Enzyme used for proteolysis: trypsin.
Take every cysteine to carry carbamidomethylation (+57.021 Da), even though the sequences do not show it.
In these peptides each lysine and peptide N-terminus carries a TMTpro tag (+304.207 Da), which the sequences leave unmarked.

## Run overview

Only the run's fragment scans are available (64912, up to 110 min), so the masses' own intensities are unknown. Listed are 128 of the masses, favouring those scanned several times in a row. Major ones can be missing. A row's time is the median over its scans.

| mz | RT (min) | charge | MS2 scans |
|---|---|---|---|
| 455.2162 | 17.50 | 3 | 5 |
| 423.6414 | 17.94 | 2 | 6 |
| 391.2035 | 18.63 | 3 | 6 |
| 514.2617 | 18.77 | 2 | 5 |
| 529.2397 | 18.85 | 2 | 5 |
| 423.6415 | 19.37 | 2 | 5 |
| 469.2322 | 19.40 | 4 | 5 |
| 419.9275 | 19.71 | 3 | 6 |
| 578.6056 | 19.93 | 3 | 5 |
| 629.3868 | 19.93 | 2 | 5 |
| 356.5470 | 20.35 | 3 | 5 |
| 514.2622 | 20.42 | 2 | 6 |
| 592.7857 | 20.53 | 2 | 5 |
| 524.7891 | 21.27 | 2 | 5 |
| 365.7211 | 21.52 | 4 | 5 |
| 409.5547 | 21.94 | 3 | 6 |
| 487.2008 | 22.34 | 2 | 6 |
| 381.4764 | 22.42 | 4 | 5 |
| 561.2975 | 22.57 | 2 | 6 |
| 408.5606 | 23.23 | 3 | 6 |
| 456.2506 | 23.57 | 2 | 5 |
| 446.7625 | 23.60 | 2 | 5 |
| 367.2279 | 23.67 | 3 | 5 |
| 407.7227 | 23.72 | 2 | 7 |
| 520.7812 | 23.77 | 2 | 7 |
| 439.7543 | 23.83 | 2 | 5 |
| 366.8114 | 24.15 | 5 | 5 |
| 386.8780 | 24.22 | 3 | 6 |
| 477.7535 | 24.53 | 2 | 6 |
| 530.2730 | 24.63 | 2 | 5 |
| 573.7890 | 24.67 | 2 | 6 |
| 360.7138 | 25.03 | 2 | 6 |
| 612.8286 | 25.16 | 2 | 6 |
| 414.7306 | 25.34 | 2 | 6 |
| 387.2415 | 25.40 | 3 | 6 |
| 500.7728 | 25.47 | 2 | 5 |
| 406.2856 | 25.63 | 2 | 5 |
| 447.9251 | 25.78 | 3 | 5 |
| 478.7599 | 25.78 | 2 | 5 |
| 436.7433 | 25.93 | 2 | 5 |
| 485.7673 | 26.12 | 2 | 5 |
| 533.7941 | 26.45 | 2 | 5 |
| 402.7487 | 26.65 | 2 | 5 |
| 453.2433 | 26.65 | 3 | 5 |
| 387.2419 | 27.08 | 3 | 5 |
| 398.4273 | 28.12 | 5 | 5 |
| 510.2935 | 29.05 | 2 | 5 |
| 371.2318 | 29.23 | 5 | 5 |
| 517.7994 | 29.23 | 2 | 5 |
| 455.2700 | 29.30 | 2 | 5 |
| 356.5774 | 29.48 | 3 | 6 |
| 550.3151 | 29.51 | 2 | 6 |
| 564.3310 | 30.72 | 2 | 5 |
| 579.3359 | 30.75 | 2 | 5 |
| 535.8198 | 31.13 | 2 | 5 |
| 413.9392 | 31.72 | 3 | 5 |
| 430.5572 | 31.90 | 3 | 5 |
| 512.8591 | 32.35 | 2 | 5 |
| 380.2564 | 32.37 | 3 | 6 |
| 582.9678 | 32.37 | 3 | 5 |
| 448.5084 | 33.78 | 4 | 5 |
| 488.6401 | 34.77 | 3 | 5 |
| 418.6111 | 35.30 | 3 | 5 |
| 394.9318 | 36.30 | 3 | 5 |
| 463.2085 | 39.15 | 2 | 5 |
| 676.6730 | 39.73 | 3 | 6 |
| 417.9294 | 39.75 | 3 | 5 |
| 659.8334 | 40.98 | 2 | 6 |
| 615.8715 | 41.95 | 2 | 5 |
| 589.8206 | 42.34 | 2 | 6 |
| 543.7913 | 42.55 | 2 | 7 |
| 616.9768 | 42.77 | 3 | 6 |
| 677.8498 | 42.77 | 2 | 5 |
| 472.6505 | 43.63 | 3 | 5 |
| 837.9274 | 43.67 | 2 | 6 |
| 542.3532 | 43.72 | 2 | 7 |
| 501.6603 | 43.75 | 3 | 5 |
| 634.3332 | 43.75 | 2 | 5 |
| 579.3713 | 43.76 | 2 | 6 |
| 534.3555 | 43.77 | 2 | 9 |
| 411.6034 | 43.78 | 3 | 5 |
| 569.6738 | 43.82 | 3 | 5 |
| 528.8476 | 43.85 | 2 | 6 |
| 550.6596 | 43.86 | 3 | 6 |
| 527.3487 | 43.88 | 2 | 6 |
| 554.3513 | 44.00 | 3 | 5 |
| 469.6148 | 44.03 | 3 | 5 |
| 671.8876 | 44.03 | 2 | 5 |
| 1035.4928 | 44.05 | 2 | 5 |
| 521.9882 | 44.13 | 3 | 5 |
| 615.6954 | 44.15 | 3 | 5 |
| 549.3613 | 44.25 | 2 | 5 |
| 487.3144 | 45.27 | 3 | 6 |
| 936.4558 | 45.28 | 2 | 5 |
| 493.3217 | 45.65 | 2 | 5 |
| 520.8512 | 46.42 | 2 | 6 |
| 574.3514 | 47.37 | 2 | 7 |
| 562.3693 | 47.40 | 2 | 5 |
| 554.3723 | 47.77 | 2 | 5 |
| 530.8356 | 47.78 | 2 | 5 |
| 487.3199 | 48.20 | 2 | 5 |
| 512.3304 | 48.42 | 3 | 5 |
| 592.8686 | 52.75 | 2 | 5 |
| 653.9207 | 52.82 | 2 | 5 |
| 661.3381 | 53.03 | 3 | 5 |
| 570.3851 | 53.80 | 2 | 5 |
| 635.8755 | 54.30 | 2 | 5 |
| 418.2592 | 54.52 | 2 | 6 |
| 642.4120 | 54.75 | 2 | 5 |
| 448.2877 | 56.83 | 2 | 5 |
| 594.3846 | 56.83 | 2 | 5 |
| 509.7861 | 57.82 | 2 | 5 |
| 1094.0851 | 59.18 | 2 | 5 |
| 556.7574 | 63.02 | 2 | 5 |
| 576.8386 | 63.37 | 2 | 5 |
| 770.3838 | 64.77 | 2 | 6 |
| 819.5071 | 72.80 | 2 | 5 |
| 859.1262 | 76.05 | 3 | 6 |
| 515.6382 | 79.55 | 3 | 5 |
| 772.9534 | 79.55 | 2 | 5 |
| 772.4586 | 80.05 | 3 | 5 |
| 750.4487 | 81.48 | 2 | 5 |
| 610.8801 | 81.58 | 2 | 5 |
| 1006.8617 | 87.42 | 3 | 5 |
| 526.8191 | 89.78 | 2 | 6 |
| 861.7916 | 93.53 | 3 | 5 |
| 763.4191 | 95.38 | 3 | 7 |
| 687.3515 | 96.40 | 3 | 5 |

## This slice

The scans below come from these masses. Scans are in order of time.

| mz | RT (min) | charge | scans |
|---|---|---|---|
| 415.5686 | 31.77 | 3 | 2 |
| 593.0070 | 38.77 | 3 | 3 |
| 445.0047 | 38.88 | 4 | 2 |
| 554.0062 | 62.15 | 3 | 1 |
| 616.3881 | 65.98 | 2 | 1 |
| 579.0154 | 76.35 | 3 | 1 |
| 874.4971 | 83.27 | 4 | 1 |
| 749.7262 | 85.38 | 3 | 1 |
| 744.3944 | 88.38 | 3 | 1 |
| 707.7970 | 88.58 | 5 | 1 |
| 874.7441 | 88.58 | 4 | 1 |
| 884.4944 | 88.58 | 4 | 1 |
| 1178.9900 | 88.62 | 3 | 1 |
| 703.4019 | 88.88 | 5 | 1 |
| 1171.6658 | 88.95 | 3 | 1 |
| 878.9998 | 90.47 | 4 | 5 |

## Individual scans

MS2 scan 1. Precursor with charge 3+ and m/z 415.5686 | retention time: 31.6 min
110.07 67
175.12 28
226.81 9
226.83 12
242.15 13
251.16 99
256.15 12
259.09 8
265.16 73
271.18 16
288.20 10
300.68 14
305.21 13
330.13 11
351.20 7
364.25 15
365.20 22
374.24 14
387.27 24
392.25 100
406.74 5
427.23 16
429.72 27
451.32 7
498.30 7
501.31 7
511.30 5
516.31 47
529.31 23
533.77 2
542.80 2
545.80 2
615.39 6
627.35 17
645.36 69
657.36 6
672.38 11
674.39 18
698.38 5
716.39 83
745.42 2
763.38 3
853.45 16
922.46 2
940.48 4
Candidate: SHAEEVIR
Probability correct: 0.99
Runners-up: none
Fragment ions: 110.07 [imm(H)], 175.12 [y1], 256.15 [b2-H2O^2], 259.09 [internal-EE], 265.16 [b2^2], 271.18 [y2-NH3], 288.20 [y2], 300.68 [b3^2], 305.21 [whole tag], 330.13 [internal-AEE], 364.25 [a1], 365.20 [b4^2], 387.27 [y3], 392.25 [b1], 427.23 [y7^2], 429.72 [b5^2], 498.30 [y4-H2O], 501.31 [a2], 511.30 [b2-H2O], 516.31 [y4], 529.31 [b2], 627.35 [y5-H2O], 645.36 [y5], 698.38 [y6-H2O], 716.39 [y6], 853.45 [y7]

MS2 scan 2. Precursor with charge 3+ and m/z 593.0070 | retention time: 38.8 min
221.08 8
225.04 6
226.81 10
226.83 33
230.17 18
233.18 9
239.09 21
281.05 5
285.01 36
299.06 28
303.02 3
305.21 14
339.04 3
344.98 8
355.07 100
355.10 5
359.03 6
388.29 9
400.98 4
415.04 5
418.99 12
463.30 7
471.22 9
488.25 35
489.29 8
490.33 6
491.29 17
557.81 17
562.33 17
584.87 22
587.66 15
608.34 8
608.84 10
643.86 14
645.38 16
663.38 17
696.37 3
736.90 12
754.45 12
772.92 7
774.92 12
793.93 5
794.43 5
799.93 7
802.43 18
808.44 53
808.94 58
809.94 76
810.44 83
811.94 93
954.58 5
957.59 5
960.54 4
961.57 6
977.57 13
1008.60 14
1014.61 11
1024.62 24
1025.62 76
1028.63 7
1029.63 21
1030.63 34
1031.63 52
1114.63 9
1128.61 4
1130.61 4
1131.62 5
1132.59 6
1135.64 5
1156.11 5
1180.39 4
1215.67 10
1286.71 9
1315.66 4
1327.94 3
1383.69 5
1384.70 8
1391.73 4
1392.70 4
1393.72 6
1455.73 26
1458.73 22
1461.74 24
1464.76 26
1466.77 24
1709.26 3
Candidate: WATHGKPSER
Probability correct: 0.90
Runners-up: none
Fragment ions: 305.21 [whole tag], 463.30 [a1], 471.22 [y4-NH3], 488.25 [y4], 489.29 [y6^2], 491.29 [b1], 557.81 [y7^2], 562.33 [b2], 608.34 [y8^2], 608.84 [y8^2+i], 643.86 [y9^2], 645.38 [b6^2], 663.38 [b3], 960.54 [y6-NH3], 977.57 [y6], 1114.63 [y7], 1215.67 [y8], 1286.71 [y9]

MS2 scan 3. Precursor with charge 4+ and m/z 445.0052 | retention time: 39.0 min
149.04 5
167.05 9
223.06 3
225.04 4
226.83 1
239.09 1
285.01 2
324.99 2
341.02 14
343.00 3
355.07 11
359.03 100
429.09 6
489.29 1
Candidate: WATHGKPSER
Probability correct: 0.60
Runners-up: something unlisted [0.40]
Fragment ions: 489.29 [y6^2]

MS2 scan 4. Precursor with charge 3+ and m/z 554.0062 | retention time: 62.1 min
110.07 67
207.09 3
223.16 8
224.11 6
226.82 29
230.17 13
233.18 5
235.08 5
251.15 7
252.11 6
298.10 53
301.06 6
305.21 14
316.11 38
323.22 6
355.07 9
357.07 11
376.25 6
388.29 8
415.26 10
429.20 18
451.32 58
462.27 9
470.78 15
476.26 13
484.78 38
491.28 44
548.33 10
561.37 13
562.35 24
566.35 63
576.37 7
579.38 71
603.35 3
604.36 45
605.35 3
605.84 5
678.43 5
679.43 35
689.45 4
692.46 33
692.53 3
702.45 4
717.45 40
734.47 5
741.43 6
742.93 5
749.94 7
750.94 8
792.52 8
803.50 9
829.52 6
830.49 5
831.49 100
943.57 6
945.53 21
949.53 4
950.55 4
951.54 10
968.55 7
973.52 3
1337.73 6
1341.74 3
Candidate: ADLLNHIQK
Probability correct: 0.99
Runners-up: none
Fragment ions: 110.07 [imm(H)], 223.16 [internal-HI-CO], 224.11 [internal-NH-CO], 251.15 [internal-HI], 252.11 [internal-NH], 305.21 [whole tag], 376.25 [b1], 415.26 [y4^2], 451.32 [y1], 476.26 [b6-NH3^2], 484.78 [b6^2], 491.28 [b2], 548.33 [precursor-NH3^3], 561.37 [y2-H2O], 562.35 [y2-NH3], 576.37 [a3], 579.38 [y2], 604.36 [b3], 605.35 [b8^2], 689.45 [a4], 692.46 [y3], 717.45 [b4], 803.50 [a5], 829.52 [y4], 831.49 [b5], 943.57 [y5], 950.55 [b6-H2O], 968.55 [b6]

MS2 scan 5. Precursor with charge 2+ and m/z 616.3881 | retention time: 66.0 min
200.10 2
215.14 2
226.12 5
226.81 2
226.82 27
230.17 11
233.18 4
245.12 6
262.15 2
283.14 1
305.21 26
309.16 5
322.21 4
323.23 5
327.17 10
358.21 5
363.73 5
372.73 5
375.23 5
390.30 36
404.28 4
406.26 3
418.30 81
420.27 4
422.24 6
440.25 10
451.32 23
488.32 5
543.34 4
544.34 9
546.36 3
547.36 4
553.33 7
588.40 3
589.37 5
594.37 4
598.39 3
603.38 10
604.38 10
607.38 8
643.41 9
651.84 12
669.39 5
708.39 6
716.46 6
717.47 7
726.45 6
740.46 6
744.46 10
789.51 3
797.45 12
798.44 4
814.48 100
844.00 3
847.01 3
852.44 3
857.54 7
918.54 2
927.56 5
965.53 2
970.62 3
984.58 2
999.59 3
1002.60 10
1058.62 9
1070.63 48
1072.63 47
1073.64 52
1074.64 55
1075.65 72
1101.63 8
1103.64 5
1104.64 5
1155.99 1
Candidate: IPQTILSR
Probability correct: 0.99
Runners-up: none
Fragment ions: 245.12 [y2-NH3], 262.15 [y2], 305.21 [whole tag], 309.16 [internal-PQT-H2O], 327.17 [internal-PQT], 358.21 [y3-NH3], 375.23 [y3], 390.30 [a1], 418.30 [b1], 440.25 [internal-PQTI], 488.32 [y4], 553.33 [internal-PQTIL], 589.37 [y5], 607.38 [precursor-H2O^2], 643.41 [b3], 716.46 [a4], 726.45 [b4-H2O], 744.46 [b4], 797.45 [y7-NH3], 814.48 [y7], 857.54 [b5], 970.62 [b6]

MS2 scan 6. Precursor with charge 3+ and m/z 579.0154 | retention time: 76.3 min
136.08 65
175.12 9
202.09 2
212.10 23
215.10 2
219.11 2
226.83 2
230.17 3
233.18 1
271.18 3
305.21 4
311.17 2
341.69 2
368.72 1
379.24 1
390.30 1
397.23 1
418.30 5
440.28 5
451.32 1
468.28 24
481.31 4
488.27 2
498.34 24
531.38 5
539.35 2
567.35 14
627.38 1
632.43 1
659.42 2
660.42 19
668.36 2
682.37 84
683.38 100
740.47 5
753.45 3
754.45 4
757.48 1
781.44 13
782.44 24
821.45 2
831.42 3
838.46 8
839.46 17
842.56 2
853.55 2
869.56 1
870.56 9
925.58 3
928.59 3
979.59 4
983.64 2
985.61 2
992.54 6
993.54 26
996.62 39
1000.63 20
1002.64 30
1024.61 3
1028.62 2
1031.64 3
Candidate: no confident match

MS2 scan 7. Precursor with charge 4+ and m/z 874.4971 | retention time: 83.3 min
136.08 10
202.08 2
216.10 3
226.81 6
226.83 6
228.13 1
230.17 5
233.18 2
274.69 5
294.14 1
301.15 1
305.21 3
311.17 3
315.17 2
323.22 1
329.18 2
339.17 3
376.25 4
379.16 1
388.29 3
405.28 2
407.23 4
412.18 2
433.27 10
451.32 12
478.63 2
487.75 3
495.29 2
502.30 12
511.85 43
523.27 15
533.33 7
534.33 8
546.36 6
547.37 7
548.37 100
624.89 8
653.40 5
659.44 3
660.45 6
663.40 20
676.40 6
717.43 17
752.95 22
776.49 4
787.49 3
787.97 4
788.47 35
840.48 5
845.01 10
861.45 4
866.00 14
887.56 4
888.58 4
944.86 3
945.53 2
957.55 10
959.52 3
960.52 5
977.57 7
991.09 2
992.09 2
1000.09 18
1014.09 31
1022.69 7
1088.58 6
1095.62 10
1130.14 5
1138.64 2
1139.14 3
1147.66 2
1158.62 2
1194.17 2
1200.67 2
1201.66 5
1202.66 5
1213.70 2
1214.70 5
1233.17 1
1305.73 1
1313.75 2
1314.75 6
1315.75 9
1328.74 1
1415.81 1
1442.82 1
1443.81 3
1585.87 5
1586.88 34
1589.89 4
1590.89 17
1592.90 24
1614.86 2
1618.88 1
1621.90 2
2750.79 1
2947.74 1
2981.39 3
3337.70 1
Candidate: ATLKPEGQAALD[Dehydrated]QLYSQLSNLDPK
Probability correct: 0.85
Runners-up: something unlisted [0.15]
Fragment ions: 136.08 [imm(Y)], 202.08 [internal-SN], 216.10 [internal-SQ], 228.13 [internal-NL], 274.69 [y2^2], 305.21 [whole tag], 311.17 [internal-SQL-H2O], 315.17 [internal-LSN], 329.18 [internal-SQL], 339.17 [internal-LD[Dehydrated]Q], 376.25 [b1], 379.16 [internal-YSQ], 412.18 [internal-PEGQ], 451.32 [y1], 511.85 [b4^2], 548.37 [y2], 624.89 [b6^2], 653.40 [b7^2], 663.40 [y3], 717.43 [b8^2], 752.95 [b9^2], 776.49 [y4], 788.47 [b10^2], 845.01 [b11^2], 957.55 [b13^2], 960.52 [y14^2], 1014.09 [b14^2], 1022.69 [b4], 1095.62 [b15^2], 1130.14 [b16-H2O^2], 1139.14 [b16^2], 1194.17 [b17-H2O^2], 1305.73 [y9]

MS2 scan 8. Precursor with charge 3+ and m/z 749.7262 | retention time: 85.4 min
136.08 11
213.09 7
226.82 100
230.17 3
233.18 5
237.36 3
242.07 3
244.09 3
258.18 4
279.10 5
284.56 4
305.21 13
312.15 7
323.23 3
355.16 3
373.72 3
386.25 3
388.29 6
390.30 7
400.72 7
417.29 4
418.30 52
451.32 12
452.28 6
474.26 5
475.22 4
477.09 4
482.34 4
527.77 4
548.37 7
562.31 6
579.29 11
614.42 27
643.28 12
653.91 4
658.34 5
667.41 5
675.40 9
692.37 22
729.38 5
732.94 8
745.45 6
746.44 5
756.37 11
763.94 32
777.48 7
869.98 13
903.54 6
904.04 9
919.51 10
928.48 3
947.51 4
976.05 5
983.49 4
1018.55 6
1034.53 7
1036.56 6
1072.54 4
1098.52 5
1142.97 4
Candidate: IPVYDGSLDNIIGM[Oxidation]TYR
Probability correct: 0.99
Runners-up: none
Fragment ions: 136.08 [imm(Y)], 305.21 [whole tag], 390.30 [a1], 418.30 [b1], 475.22 [internal-PVYD], 579.29 [y5-CH4SO], 614.42 [b3], 643.28 [y5], 692.37 [y6-CH4SO], 756.37 [y6], 777.48 [b4], 983.49 [y8], 1018.55 [b7-H2O], 1034.53 [y9-CH4SO], 1036.56 [b7], 1098.52 [y9]

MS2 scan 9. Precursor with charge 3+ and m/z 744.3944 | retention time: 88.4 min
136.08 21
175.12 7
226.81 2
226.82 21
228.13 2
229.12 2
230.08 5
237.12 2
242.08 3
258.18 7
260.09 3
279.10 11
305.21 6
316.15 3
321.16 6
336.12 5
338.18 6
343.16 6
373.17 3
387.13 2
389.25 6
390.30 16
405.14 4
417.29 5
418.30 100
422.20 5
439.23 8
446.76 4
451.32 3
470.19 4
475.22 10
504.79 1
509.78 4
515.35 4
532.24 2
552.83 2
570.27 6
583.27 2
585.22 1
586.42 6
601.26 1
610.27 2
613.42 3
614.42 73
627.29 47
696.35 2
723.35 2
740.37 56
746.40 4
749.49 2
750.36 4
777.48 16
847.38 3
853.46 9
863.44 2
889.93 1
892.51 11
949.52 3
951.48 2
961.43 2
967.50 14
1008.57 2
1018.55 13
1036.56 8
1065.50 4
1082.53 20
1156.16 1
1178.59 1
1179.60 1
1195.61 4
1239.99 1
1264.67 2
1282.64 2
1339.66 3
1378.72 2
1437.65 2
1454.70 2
Against scan 8, this peptide measures about 16.00 Da lighter. The peaks in common include that scan's b1, b3, b4 and b7. Shifted by that mass: scan 8's y5 to 627.29, y6 to 740.37, y8 to 967.50, y9 to 1082.53.
Candidate: IPVYDGSLDNIIGMTYR
Probability correct: 0.99
Runners-up: none
Fragment ions: 136.08 [imm(Y)], 175.12 [y1], 228.13 [internal-NI], 229.12 [internal-LD], 230.08 [internal-DN], 242.08 [internal-DGS-H2O], 260.09 [internal-DGS], 279.10 [internal-YD], 305.21 [whole tag], 316.15 [internal-SLD], 321.16 [y2-NH3], 336.12 [internal-YDG], 338.18 [y2], 343.16 [internal-LDN], 373.17 [internal-DGSL], 390.30 [a1], 418.30 [b1], 422.20 [y3-NH3], 439.23 [y3], 475.22 [internal-PVYD], 515.35 [b2], 532.24 [internal-PVYDG], 570.27 [y4], 586.42 [a3], 610.27 [y5-NH3], 614.42 [b3], 627.29 [y5], 723.35 [y6-NH3], 740.37 [y6], 749.49 [a4], 777.48 [b4], 853.46 [y7], 892.51 [b5], 967.50 [y8], 1008.57 [a7], 1018.55 [b7-H2O], 1036.56 [b7], 1065.50 [y9-NH3], 1082.53 [y9], 1178.59 [y10-NH3], 1179.60 [y10-NH3+i], 1195.61 [y10], 1264.67 [b9], 1282.64 [y11], 1339.66 [y12], 1378.72 [b10], 1454.70 [y13]

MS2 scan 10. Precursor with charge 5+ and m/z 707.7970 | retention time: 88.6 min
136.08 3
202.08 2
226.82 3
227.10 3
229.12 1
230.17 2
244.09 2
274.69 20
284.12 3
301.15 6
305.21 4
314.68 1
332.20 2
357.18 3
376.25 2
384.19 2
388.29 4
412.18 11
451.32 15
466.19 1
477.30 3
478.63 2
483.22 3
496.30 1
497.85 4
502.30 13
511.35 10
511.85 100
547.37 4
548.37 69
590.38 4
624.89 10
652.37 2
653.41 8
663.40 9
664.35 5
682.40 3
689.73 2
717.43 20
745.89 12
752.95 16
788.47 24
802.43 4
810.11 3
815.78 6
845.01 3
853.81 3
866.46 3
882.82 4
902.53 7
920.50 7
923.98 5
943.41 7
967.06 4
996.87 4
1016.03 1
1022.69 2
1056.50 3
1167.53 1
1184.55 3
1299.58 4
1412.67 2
Candidate: not identified

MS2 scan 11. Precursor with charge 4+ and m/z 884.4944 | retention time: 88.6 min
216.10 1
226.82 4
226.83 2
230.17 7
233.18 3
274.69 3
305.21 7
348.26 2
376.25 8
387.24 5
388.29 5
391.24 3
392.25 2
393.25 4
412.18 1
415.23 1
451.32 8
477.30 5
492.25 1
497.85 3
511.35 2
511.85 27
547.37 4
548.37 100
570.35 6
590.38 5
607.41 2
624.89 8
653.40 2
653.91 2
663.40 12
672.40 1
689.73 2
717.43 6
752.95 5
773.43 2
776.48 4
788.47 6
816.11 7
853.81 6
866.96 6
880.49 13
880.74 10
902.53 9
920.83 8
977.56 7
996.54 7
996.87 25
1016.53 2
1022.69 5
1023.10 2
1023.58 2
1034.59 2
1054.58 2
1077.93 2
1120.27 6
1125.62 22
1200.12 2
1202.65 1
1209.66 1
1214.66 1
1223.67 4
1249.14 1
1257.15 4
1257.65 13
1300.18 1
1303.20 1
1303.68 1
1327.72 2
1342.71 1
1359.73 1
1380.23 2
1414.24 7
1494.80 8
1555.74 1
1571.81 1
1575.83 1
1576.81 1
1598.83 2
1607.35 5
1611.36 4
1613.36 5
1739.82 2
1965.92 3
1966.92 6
Candidate: none found

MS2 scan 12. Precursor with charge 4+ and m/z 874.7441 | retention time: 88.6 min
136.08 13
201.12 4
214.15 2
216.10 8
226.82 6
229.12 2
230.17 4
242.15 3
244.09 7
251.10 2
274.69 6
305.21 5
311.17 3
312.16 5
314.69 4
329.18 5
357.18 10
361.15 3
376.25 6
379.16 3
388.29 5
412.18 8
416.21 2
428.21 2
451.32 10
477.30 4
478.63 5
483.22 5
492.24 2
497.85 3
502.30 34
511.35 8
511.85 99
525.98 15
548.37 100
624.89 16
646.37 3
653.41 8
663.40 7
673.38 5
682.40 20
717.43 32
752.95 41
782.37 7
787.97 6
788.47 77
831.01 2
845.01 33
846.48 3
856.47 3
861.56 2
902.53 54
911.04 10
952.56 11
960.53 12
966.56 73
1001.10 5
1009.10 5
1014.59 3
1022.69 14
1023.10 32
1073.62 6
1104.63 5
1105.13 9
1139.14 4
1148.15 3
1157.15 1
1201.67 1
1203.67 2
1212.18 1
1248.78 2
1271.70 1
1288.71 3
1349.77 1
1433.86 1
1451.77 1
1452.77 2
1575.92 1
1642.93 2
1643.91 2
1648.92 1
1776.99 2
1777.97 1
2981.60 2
Against scan 7, this peptide measures about 0.99 Da heavier. Recurring here: that scan's b8^2, b9^2, b10^2, b11^2, y1, y2, y2^2 and y3.
Candidate: ATLKPEGQAALDQLYSQLSN[Ammonia-loss]LDPK
Probability correct: 0.75
Runners-up: something unlisted [0.25]
Fragment ions: 136.08 [imm(Y)], 201.12 [internal-LS], 214.15 [internal-QL-CO], 216.10 [internal-SQ], 229.12 [internal-LD], 242.15 [internal-QL], 244.09 [internal-DQ], 251.10 [internal-YS], 274.69 [y2^2], 305.21 [whole tag], 311.17 [internal-SQL-H2O], 329.18 [internal-SQL], 357.18 [internal-LDQ], 361.15 [internal-YSQ-H2O], 376.25 [b1], 379.16 [internal-YSQ], 412.18 [internal-PEGQ], 416.21 [internal-SQLS], 428.21 [internal-ALDQ], 451.32 [y1], 477.30 [b2], 483.22 [internal-PEGQA], 492.24 [internal-QLYS], 511.85 [b4^2], 548.37 [y2], 624.89 [b6^2], 646.37 [y3-NH3], 653.41 [b7^2], 663.40 [y3], 717.43 [b8^2], 752.95 [b9^2], 788.47 [b10^2], 845.01 [b11^2], 856.47 [y5-NH3], 902.53 [b12^2], 960.53 [y6], 966.56 [b13^2], 1014.59 [b14-NH3^2], 1022.69 [b4], 1023.10 [b14^2], 1073.62 [y7], 1104.63 [b15^2], 1105.13 [b15^2+i], 1139.14 [b16-H2O^2], 1148.15 [b16^2], 1201.67 [y8], 1203.67 [b17-NH3^2], 1212.18 [b17^2], 1248.78 [b6], 1288.71 [y9], 1433.86 [b8], 1451.77 [y10], 1452.77 [y10+i]

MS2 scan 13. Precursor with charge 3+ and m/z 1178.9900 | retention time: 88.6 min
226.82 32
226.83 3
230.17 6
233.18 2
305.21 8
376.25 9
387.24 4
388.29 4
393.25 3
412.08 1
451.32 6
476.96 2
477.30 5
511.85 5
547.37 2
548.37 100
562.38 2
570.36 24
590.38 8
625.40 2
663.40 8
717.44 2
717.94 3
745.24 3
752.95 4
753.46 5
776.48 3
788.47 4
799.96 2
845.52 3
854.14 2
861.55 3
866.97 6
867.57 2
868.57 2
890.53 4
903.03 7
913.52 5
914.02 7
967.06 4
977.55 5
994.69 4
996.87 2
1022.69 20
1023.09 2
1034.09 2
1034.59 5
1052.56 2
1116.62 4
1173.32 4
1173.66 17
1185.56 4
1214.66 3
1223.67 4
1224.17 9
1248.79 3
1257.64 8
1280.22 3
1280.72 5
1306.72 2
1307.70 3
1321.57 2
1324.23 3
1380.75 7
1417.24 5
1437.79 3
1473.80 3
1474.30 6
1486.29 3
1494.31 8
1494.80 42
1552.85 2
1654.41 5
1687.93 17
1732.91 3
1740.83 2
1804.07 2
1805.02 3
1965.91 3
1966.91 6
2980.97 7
Against scan 7, the neutral mass is about 39.99 Da heavier. Shared peaks include scan 7's b4^2, b8^2, b9^2, b10^2, y1, y2, y3 and y4. Moved by the same mass, divided by the ion's charge: scan 7's b14^2 to 1034.09.
Candidate: ATLKPEGQAALDQLYSQLSNLDPK with a sodium ion in place of a proton (+21.982 Da); the site is not settled
Probability correct: 0.90
Runners-up: none
Fragment ions: 305.21 [whole tag], 376.25 [b1], 451.32 [y1], 477.30 [b2], 511.85 [b4^2], 548.37 [y2], 562.38 [a3], 590.38 [b3], 663.40 [y3], 717.44 [b8^2], 717.94 [b8^2+i], 752.95 [b9^2], 753.46 [b9^2+i], 776.48 [y4], 788.47 [b10^2], 890.53 [y5], 913.52 [b12^2], 914.02 [b12^2+i], 994.69 [a4], 1022.69 [b4], 1034.09 [b14^2], 1034.59 [b14^2+i], 1173.32 [precursor-NH3^3], 1214.66 [b17-NH3^2], 1248.79 [b6], 1494.31 [b22^2]

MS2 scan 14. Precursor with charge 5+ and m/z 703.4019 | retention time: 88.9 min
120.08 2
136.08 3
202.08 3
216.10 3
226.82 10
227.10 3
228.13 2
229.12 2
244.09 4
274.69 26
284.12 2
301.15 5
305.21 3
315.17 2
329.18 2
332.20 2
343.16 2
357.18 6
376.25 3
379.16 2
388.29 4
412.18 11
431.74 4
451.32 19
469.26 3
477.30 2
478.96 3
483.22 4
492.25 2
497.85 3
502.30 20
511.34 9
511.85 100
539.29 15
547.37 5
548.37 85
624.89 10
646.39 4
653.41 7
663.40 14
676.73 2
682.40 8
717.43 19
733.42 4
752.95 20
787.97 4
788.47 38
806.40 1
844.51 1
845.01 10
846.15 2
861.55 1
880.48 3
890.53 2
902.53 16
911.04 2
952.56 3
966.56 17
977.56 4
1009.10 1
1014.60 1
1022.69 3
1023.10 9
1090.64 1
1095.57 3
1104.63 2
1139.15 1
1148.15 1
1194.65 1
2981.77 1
Compared with scan 7, the neutral mass is about 18.01 Da heavier. The peaks in common include scan 7's b8^2, b9^2, b10^2, b11^2, y1, y2, y2^2 and y3. Shifted by that mass, divided by the ion's charge: scan 7's b13^2 to 966.56, b14^2 to 1023.10, b15^2 to 1104.63, b16^2 to 1148.15.
Candidate: ATLKPEGQAALDQLYSQLSNLDPK
Probability correct: 0.99
Runners-up: none
Fragment ions: 136.08 [imm(Y)], 202.08 [internal-SN], 216.10 [internal-SQ], 227.10 [internal-PE], 228.13 [internal-NL], 229.12 [internal-LD], 244.09 [internal-DQ], 274.69 [y2^2], 284.12 [internal-PEG], 305.21 [whole tag], 315.17 [internal-LSN], 329.18 [internal-SQL], 332.20 [y3^2], 343.16 [internal-NLD], 357.18 [internal-LDQ], 376.25 [b1], 379.16 [internal-YSQ], 412.18 [internal-PEGQ], 451.32 [y1], 477.30 [b2], 483.22 [internal-PEGQA], 492.25 [internal-QLYS], 511.85 [b4^2], 548.37 [y2], 624.89 [b6^2], 653.41 [b7^2], 663.40 [y3], 717.43 [b8^2], 752.95 [b9^2], 788.47 [b10^2], 845.01 [b11^2], 890.53 [y5], 902.53 [b12^2], 966.56 [b13^2], 977.56 [y6], 1022.69 [b4], 1023.10 [b14^2], 1090.64 [y7], 1104.63 [b15^2], 1139.15 [b16-H2O^2], 1148.15 [b16^2]

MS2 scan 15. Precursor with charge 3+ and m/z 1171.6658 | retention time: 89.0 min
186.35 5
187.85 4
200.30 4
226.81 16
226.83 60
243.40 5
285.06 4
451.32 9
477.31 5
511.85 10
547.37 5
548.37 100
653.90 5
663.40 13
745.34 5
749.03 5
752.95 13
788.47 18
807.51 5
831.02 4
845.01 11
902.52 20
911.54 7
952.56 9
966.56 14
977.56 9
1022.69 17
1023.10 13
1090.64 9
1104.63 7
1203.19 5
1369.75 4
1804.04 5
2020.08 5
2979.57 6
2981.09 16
Same neutral mass as scan 14, at another charge and at about the same time. Recurring here: scan 14's b13^2, b14^2, b15^2, y1, y2, y3, y6 and y7.
Candidate: ATLKPEGQAALDQLYSQLSNLDPK
Probability correct: 0.99
Runners-up: none
Fragment ions: 451.32 [y1], 511.85 [b4^2], 548.37 [y2], 663.40 [y3], 752.95 [b9^2], 788.47 [b10^2], 845.01 [b11^2], 902.52 [b12^2], 966.56 [b13^2], 977.56 [y6], 1022.69 [b4], 1023.10 [b14^2], 1090.64 [y7], 1104.63 [b15^2], 1804.04 [b12]

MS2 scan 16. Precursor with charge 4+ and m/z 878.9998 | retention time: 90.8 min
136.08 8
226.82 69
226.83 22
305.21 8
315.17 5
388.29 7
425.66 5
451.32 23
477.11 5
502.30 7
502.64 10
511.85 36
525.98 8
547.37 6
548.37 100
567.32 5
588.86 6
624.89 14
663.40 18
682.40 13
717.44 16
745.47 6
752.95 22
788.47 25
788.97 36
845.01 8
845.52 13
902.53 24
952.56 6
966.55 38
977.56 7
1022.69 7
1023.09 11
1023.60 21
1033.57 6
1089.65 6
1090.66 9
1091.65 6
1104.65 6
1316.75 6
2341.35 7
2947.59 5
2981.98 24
Same neutral mass as scan 14, at another charge, but 2 min later. The peaks in common include scan 14's b11^2, b12^2, b13^2, b14^2, y1, y2, y3 and y6.
Candidate: ATLKPEGQAALDQLYSQLSNLDPK
Probability correct: 0.99
Runners-up: none
Fragment ions: 136.08 [imm(Y)], 305.21 [whole tag], 315.17 [internal-LSN], 451.32 [y1], 511.85 [b4^2], 548.37 [y2], 624.89 [b6^2], 663.40 [y3], 717.44 [b8^2], 752.95 [b9^2], 788.47 [b10^2], 788.97 [b10^2+i], 845.01 [b11^2], 845.52 [b11^2+i], 902.53 [b12^2], 966.55 [b13^2], 977.56 [y6], 1022.69 [b4], 1023.09 [b14^2], 1023.60 [b14^2+i], 2947.59 [b22-H2O]

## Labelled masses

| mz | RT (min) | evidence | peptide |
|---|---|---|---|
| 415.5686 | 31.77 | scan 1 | SHAEEVIR |
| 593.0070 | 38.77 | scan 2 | WATHGKPSER |
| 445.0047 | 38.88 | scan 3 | WATHGKPSER (uncertain) |
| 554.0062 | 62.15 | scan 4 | ADLLNHIQK |
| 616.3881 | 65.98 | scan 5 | IPQTILSR |
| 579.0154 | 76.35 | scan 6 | not assigned |
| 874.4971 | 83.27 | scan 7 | ATLKPEGQAALD[Dehydrated]QLYSQLSNLDPK |
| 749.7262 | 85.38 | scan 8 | IPVYDGSLDNIIGM[Oxidation]TYR |
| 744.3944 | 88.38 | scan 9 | IPVYDGSLDNIIGMTYR |
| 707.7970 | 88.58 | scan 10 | not assigned |
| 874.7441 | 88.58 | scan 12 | ATLKPEGQAALDQLYSQLSN[Ammonia-loss]LDPK (uncertain) |
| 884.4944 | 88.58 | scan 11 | not assigned |
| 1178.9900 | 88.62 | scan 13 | ATLKPEGQAALDQLYSQLSNLDPK and a sodium ion in place of a proton (+21.982 Da), position not fixed by the fragments |
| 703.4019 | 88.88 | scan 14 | ATLKPEGQAALDQLYSQLSNLDPK |
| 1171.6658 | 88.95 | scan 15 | ATLKPEGQAALDQLYSQLSNLDPK |
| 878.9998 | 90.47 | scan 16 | ATLKPEGQAALDQLYSQLSNLDPK |